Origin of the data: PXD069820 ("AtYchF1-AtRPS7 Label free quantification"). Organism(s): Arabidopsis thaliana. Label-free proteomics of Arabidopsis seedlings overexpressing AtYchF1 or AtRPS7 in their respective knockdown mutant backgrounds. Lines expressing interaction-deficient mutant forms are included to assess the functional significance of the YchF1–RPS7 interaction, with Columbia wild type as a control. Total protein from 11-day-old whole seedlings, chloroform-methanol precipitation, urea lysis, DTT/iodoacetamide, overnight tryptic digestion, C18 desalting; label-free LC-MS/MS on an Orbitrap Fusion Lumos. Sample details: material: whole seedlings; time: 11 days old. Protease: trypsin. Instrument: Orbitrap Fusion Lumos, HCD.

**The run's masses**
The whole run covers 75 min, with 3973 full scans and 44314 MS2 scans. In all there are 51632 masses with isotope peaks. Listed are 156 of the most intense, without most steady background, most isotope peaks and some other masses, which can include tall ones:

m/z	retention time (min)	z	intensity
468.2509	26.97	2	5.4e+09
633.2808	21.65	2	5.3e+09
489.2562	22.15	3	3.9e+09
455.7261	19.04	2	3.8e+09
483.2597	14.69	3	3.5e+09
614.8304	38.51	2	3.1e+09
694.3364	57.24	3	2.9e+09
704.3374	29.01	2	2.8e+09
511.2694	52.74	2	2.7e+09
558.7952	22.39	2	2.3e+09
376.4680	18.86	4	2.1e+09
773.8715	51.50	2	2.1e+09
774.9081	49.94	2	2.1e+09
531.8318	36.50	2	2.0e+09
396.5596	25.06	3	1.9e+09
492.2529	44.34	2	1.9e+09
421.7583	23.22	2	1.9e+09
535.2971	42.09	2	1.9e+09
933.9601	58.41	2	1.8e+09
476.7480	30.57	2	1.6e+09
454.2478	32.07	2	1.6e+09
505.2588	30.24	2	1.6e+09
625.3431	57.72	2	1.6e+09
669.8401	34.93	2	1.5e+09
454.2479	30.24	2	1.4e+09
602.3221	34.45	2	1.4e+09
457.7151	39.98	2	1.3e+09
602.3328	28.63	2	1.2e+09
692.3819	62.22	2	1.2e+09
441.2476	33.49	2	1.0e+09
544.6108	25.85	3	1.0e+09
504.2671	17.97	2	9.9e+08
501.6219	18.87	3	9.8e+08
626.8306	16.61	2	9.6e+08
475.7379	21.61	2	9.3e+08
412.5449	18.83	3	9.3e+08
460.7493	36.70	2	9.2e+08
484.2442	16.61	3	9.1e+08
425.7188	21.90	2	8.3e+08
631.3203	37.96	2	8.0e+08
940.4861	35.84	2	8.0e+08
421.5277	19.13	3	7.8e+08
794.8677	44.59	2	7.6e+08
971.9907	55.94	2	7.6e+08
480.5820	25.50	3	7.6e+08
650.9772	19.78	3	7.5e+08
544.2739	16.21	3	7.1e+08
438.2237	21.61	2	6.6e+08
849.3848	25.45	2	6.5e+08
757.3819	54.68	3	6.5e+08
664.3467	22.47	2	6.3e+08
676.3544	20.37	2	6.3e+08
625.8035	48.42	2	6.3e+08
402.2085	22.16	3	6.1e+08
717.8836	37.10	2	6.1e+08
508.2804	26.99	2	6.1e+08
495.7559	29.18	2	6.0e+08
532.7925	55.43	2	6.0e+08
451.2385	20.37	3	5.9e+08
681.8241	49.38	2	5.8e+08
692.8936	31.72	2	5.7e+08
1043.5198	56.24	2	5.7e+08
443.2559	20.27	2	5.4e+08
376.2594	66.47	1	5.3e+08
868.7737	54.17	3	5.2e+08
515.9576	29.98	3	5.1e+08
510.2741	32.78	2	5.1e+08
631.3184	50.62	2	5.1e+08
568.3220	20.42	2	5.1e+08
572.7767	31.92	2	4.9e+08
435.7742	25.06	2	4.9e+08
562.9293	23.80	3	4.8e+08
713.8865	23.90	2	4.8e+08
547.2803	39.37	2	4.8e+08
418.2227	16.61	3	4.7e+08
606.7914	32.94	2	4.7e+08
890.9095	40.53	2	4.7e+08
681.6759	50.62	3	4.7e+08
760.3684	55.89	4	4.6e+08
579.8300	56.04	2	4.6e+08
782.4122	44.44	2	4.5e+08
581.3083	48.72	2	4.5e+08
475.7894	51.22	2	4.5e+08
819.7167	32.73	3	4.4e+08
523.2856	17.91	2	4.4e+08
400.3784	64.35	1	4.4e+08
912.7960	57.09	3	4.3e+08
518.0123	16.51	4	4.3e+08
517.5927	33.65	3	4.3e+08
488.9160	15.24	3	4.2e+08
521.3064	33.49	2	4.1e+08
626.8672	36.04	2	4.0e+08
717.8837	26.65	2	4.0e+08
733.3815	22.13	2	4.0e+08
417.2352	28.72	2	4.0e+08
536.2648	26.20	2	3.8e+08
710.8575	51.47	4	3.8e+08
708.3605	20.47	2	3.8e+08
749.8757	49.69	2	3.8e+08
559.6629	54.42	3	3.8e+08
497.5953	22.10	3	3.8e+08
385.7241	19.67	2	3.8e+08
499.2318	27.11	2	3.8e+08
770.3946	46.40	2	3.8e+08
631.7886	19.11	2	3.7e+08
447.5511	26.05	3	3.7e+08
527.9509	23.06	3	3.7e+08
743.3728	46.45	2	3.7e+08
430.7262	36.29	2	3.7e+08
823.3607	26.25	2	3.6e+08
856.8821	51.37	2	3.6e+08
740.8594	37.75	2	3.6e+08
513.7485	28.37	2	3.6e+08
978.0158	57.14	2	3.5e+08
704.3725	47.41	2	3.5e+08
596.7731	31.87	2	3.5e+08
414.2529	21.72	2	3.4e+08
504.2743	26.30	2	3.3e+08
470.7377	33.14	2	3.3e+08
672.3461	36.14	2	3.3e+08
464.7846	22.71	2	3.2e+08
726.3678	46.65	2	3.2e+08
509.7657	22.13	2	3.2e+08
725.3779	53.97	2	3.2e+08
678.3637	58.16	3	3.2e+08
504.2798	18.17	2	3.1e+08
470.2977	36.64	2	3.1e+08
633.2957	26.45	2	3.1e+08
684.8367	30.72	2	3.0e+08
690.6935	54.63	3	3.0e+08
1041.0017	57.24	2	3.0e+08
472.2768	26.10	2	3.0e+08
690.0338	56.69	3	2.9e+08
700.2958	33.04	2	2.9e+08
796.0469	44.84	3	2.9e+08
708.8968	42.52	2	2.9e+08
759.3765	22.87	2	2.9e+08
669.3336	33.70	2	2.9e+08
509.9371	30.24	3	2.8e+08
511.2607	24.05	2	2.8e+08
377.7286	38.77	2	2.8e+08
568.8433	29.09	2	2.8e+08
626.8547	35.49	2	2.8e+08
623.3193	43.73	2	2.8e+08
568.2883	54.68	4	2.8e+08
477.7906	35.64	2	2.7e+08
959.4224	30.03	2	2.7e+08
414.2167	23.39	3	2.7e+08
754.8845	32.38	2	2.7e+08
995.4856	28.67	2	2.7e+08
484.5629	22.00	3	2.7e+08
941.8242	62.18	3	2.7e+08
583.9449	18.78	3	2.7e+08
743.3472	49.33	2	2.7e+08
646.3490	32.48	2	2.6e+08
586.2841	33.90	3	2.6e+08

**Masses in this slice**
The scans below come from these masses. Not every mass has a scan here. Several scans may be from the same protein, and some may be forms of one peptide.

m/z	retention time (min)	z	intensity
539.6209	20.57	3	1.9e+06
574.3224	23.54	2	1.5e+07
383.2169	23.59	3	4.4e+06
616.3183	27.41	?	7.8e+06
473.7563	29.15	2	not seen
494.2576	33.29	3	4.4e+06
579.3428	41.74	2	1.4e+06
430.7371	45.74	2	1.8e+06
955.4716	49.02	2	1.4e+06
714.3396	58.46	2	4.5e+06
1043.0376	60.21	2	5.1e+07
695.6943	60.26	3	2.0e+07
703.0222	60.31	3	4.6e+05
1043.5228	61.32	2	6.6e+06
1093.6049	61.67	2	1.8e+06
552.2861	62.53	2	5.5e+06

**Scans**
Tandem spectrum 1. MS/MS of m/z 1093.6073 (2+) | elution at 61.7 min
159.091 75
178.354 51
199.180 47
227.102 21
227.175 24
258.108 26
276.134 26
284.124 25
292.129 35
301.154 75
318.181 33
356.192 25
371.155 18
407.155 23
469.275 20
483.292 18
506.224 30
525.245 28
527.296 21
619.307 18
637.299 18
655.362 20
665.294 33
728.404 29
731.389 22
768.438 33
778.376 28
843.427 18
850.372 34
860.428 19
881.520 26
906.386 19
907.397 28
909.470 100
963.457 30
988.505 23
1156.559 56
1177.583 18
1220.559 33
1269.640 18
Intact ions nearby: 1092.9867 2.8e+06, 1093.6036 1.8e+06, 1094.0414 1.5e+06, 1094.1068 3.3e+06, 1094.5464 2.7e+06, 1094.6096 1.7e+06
Best candidate: LIQGGLWLKPTGVTFQEWL - 90%
From: Pectinesterase/pectinesterase inhibitor 18 (PME18, Q1JPL7)
Matched peaks:
  159.091 immonium W
  199.180 a2
  227.175 b2
  318.181 y2
  356.192 internal-IQGG
  469.275 b5
  506.224 internal-TFQE
  768.438 b7
  881.520 b8
  1177.583 y10

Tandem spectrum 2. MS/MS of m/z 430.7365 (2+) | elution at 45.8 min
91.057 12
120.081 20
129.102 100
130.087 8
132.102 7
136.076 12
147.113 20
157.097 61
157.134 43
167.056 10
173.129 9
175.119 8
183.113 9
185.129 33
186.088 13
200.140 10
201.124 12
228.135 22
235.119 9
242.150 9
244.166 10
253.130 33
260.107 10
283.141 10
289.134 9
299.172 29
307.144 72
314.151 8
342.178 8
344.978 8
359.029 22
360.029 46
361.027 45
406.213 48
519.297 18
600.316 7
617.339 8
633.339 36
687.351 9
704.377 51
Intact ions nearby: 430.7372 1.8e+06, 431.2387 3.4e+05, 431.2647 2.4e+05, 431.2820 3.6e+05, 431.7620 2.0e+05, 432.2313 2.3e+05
Best candidate: (+43.01)-LANIVC(+57.02)K - 85%
From: Small ribosomal subunit protein uS13z/uS13y/uS13x (RPS18A, P34788)
Matched peaks:
  129.102 a1
  130.087 y1-NH3
  147.113 y1
  157.097 b1
  186.088 internal-AN
  200.140 a2
  228.135 b2
  260.107 internal-VC(+57.02)
  289.134 y2-H2O
  299.172 internal-ANI
  307.144 y2
  342.178 b3
  406.213 y3
  519.297 y4
  633.339 y5
  687.351 y6-NH3
  704.377 y6

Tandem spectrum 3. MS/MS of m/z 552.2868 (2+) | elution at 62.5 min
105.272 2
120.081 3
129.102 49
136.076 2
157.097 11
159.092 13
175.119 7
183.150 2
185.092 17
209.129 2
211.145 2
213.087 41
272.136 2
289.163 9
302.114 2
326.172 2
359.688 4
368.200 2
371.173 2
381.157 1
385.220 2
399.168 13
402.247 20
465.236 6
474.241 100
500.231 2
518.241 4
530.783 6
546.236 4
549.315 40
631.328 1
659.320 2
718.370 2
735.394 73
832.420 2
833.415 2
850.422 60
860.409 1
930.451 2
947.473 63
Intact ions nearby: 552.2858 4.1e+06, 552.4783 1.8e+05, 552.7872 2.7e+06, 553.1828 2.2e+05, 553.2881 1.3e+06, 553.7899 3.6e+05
Best candidate: (+43.01)-IPDWFLNR - 90%
From: Small ribosomal subunit protein uS13z/uS13y/uS13x (RPS18A, P34788)
Matched peaks:
  120.081 immonium F
  129.102 a1
  157.097 b1
  159.092 immonium W
  175.119 y1
  185.092 internal-PD-CO
  213.087 internal-PD
  272.136 y2-NH3
  289.163 y2
  302.114 internal-DW
  359.688 y5-NH3^2+
  368.200 y5^2+
  385.220 y3-NH3
  399.168 internal-PDW
  402.247 y3
  465.236 y7-H2O^2+
  474.241 y7^2+
  546.236 internal-PDWF
  549.315 y4
  659.320 internal-PDWFL
  718.370 y5-NH3
  735.394 y5
  850.422 y6
  930.451 y7-NH3
  947.473 y7

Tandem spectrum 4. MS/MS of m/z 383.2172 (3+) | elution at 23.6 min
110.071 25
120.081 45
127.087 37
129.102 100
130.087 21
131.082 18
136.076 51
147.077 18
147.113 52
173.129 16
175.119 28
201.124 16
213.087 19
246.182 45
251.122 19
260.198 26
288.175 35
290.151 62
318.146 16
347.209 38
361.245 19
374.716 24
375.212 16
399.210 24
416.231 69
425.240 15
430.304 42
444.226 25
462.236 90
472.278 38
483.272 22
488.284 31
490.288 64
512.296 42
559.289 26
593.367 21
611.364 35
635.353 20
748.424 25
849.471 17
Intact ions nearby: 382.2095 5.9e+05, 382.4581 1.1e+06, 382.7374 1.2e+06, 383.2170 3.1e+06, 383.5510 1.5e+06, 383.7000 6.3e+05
Best candidate: KAFDPVETIK - 99%
From: Beta carbonic anhydrase 1, chloroplastic (BCA1, P27140)
Matched peaks:
  120.081 immonium F
  129.102 y1-H2O
  130.087 y1-NH3
  147.113 y1
  260.198 y2
  347.209 b3
  361.245 y3
  444.226 b4-H2O
  462.236 b4
  472.278 y4-H2O
  490.288 y4
  559.289 b5
Probable second peptide in the scan: ISSATAFTHVLHSR, charge 4, m/z 382.46; its peaks: y1 175.119, b2 201.124, y3 399.210, y4 512.296, y5 611.364, y6 748.424, y7 849.471

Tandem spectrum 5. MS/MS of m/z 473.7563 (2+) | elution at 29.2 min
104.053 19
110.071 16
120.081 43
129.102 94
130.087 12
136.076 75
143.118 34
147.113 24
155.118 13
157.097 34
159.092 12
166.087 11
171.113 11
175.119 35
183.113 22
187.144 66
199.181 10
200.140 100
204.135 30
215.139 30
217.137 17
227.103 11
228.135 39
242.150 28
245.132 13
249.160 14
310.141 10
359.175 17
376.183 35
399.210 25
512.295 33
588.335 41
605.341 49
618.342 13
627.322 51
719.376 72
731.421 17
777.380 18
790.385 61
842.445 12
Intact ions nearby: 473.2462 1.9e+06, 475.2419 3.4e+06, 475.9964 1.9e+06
Best candidate: NLMLVGDGK - 99%
From: Pectinesterase/pectinesterase inhibitor 18 (PME18, Q1JPL7)
Matched peaks:
  104.053 immonium M
  129.102 y1-H2O
  130.087 y1-NH3
  147.113 y1
  200.140 a2
  204.135 y2
  228.135 b2
  359.175 b3
  376.183 y4
  588.335 y6
  719.376 y7

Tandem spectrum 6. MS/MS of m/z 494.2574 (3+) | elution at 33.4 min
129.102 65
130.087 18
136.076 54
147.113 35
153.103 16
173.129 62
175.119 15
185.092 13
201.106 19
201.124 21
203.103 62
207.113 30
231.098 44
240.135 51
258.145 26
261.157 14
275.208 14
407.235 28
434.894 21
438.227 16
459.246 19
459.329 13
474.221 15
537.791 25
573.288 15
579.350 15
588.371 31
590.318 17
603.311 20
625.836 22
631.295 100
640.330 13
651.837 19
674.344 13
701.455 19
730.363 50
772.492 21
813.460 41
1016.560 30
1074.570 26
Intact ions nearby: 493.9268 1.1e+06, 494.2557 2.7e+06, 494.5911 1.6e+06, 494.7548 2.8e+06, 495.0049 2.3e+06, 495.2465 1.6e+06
Best candidate: TEAYDEAIEALKK - 99%
From: Beta carbonic anhydrase 1, chloroplastic (BCA1, P27140)
Matched peaks:
  129.102 y1-H2O
  130.087 y1-NH3
  136.076 immonium Y
  147.113 y1
  203.103 a2
  231.098 b2
  275.208 y2
  459.329 y4
  588.371 y5
  590.318 y10^2+
  625.836 y11^2+
  701.455 y6
  772.492 y7
  1016.560 y9

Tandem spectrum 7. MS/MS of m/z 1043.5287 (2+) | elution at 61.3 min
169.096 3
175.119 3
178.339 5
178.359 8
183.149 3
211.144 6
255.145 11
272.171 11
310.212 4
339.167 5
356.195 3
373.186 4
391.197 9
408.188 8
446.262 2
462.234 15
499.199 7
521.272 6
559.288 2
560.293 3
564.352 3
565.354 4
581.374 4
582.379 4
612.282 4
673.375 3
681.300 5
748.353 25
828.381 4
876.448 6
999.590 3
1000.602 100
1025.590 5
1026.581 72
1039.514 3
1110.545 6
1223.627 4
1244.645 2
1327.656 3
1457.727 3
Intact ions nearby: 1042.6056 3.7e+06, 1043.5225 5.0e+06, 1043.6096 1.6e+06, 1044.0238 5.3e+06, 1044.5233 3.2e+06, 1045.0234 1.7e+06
Best candidate: QVQC(+57.02)ISFIAYKPPSFTEA - 90%
From: Ribulose bisphosphate carboxylase small subunit 2B, chloroplastic (RBCS-2B, P10797) (or a close relative)
Matched peaks:
  339.167 b3-NH3
  356.195 b3
  499.199 b4-NH3
  612.282 b5-NH3
  748.353 y7
  876.448 y8
  1039.514 y9
  1110.545 y10
  1223.627 y11
  1457.727 y13

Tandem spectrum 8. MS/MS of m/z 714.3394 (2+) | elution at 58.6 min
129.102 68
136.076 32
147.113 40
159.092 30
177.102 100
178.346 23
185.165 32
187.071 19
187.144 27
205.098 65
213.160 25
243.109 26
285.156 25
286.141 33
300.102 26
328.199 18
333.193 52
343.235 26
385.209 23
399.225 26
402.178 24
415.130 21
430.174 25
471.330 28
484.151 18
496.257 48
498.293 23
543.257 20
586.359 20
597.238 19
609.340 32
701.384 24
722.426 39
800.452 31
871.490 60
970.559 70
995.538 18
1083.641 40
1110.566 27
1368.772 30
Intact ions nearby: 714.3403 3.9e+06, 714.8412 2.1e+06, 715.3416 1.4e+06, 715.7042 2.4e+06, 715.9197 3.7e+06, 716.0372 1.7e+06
Best candidate: EGMDC(+57.02)ILLYWK - 99%
From: Elongation factor P (EF-P) family protein (At3g08740, A0A654F590)
Matched peaks:
  129.102 y1-H2O
  136.076 immonium Y
  147.113 y1
  159.092 immonium W
  187.071 b2
  300.102 b3-H2O
  333.193 y2
  415.130 b4-H2O
  496.257 y3
  609.340 y4
  722.426 y5
  995.538 y7
  1110.566 y8
Probable second peptide in the scan: GFAGNIVLGDIIVAVDDKPVK, charge 3, m/z 714.07; its peaks: b2 205.098, y3 343.235, y4 471.330, y5 586.359, y6 701.384, y7 800.452, y8 871.490, y9 970.559, y10 1083.641, y13 1368.772

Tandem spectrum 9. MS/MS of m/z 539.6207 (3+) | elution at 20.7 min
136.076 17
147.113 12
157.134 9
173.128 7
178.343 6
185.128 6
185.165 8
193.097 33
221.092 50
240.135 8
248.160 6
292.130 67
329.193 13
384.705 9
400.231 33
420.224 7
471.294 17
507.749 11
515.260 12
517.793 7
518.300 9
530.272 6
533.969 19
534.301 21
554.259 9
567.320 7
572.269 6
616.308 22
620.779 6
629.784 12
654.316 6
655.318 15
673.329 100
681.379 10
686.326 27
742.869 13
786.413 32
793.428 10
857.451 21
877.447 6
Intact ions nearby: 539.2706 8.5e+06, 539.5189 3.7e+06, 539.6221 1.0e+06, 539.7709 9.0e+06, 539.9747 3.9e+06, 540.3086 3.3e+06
Best candidate: YVAAYSIAMPYIVR - 60%
From: Uncharacterized protein T21L8.10 (T21L8.10, Q9STZ6), if the peptide is right
Matched peaks:
  136.076 immonium Y
  655.318 b6
Probable second peptide in the scan: GYALGTDAPGR, charge 2, m/z 539.27; its peaks: b2 221.092, b3 292.130, y3 329.193, y4 400.231, y5 515.260, y6 616.308, y7 673.329, y8 786.413, y9 857.451

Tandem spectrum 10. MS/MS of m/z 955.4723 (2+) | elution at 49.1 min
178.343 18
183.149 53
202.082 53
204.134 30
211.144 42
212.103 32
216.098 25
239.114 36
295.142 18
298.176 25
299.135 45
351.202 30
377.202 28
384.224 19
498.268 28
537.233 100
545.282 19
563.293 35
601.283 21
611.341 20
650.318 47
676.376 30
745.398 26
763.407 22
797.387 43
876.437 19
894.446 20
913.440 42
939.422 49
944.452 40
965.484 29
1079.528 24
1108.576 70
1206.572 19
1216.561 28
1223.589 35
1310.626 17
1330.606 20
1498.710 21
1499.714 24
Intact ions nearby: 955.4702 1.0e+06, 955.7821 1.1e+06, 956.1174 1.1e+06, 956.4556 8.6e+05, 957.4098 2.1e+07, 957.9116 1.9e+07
Best candidate: SNPLSTSDPNSAQIFFGK - 99%
From: Non-specific phospholipase C3 (NPC3, Q9SRQ6)
Matched peaks:
  202.082 b2
  204.134 y2
  298.176 internal-PLS
  299.135 b3
  351.202 y3
  498.268 y4
  601.283 internal-PLSTSD
  797.387 y15-H2O^2+
  1108.576 y10
  1206.572 y11-NH3
  1223.589 y11
  1310.626 y12
  1498.710 y14
  1499.714 y14 13C
Probable second peptide in the scan: HTGPGILSMANSGPNTNGSQFFIC(+57.02)TEK, charge 3, m/z 955.79; its peaks: b2 239.114, y3 377.202, y4 537.233, b6 563.293, y5 650.318, b7 676.376, b8 763.407, b9 894.446, y7 944.452, b10 965.484, b11 1079.528, y10 1216.561, y11 1330.606

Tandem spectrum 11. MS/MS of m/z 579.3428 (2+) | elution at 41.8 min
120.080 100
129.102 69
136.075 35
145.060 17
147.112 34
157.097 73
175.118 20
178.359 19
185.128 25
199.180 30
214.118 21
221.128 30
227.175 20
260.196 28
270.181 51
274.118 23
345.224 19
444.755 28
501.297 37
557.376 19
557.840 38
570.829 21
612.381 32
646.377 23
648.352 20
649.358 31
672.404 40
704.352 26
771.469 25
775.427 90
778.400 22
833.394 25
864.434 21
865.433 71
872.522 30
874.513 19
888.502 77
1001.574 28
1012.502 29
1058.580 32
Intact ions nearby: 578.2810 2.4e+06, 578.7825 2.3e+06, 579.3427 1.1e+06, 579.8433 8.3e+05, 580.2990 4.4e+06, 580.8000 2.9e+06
Best candidate: (+43.01)-LLIEKEELK - 80%
From: Beta carbonic anhydrase 1, chloroplastic (BCA1, P27140), if the peptide is right
Matched peaks:
  129.102 a1
  147.112 y1
  157.097 b1
  260.196 y2
  270.181 b2
  444.755 y7^2+
  501.297 y8^2+
  570.829 precursor-NH3^2+
  646.377 y5
  888.502 y7

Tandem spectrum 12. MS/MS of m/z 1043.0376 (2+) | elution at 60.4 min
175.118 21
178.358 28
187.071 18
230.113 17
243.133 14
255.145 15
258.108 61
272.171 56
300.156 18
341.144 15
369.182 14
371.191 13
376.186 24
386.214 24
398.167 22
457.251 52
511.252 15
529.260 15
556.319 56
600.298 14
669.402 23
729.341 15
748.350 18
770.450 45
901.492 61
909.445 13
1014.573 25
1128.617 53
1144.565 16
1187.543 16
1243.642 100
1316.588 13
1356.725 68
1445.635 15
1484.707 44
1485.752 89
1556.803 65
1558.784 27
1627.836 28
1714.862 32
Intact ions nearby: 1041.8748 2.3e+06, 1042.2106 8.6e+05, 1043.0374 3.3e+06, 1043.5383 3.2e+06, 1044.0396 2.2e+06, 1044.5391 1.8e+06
Best candidate: AGELSAAEIDNLMTIVANPR - 99%
From: Small ribosomal subunit protein uS13z/uS13y/uS13x (RPS18A, P34788)
Matched peaks:
  175.118 y1
  187.071 internal-GE
  230.113 a3
  243.133 internal-EL
  255.145 y2-NH3
  258.108 b3
  272.171 y2
  300.156 internal-GEL
  371.191 b4
  386.214 y3
  457.251 y4
  511.252 b6-H2O
  529.260 b6
  556.319 y5
  600.298 b7
  669.402 y6
  729.341 b8
  770.450 y7
  901.492 y8
  1014.573 y9
  1128.617 y10
  1243.642 y11
  1356.725 y12
  1556.803 y14
  1627.836 y15
  1714.862 y16
Probable second peptide in the scan: LNGELLEEFMTENFTAAR, charge 2, m/z 1043.00; its peaks: y8 909.445, y10 1187.543, y11 1316.588, y12 1445.635

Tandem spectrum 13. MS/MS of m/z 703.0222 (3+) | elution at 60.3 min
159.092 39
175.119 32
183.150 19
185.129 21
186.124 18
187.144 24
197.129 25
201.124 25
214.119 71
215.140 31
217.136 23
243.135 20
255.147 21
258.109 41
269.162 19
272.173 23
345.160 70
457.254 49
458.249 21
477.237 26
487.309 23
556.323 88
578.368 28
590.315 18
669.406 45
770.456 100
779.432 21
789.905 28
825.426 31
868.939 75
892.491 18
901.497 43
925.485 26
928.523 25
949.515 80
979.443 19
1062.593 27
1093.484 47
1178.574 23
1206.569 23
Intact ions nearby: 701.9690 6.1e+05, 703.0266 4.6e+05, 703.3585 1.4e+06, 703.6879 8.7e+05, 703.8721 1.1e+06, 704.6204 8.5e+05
Against scan 12, the neutral mass is about 21.98 Da heavier. Recurring here: scan 12's b3, y1, y2, y4, y5, y6, y7 and y8.
Best candidate: AGELSAAEIDNLMTIVANPR with a sodium ion in place of a proton (+21.982 Da) (unlocalised) - 90%
From: Small ribosomal subunit protein uS13z/uS13y/uS13x (RPS18A, P34788)
Matched peaks:
  175.119 y1
  187.144 internal-TI-CO
  197.129 internal-TI-H2O
  201.124 internal-LS
  215.140 internal-TI
  243.135 internal-EL
  255.147 y2-NH3
  258.109 b3
  272.173 y2
  457.254 y4
  556.323 y5
  669.406 y6
  770.456 y7
  789.905 y14^2+
  825.426 y15^2+
  868.939 y16^2+
  901.497 y8
  925.485 y17^2+
  979.443 b10
  1093.484 b11
  1178.574 a12
  1206.569 b12

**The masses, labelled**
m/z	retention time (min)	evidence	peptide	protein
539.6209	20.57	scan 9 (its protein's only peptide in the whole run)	YVAAYSIAMPYIVR (uncertain)	T21L8.10, if the peptide is right (rests on one peptide)
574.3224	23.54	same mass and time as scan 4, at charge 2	KAFDPVETIK	BCA1
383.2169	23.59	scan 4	KAFDPVETIK	BCA1
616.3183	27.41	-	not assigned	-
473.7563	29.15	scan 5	NLMLVGDGK	PME18
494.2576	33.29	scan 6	TEAYDEAIEALKK	BCA1
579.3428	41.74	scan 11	(+43.01)-LLIEKEELK (uncertain)	BCA1, if the peptide is right
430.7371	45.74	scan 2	(+43.01)-LANIVC(+57.02)K	RPS18A
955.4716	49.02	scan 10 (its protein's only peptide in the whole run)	SNPLSTSDPNSAQIFFGK	NPC3 (rests on one peptide)
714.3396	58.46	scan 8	EGMDC(+57.02)ILLYWK	Elongation factor P (EF-P) family protein (A0A654F590)
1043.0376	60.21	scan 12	AGELSAAEIDNLMTIVANPR	RPS18A
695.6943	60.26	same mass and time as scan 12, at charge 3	AGELSAAEIDNLMTIVANPR	RPS18A
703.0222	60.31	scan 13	AGELSAAEIDNLMTIVANPR with a sodium ion in place of a proton (+21.982 Da) (unlocalised)	RPS18A
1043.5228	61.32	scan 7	QVQC(+57.02)ISFIAYKPPSFTEA	RBCS-2B (or a close relative)
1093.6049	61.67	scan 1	LIQGGLWLKPTGVTFQEWL	PME18
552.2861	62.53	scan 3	(+43.01)-IPDWFLNR	RPS18A

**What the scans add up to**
- Scans 1 and 5: 2 peptides of Pectinesterase/pectinesterase inhibitor 18 (PME18, Q1JPL7). These scans cover residues 296-304 and 539-557 of its 557 residues.
- Scans 2, 3, 12 and 13: 3 peptides of Small ribosomal subunit protein uS13z/uS13y/uS13x (RPS18A, P34788). These scans cover residues 40-46, 56-75 and 79-86 of its 152 residues.
- Scans 4 and 6: 2 peptides of Beta carbonic anhydrase 1, chloroplastic (BCA1, P27140). These scans cover residues 80-92 and 124-133 of its 347 residues. Scan 11 may belong here too.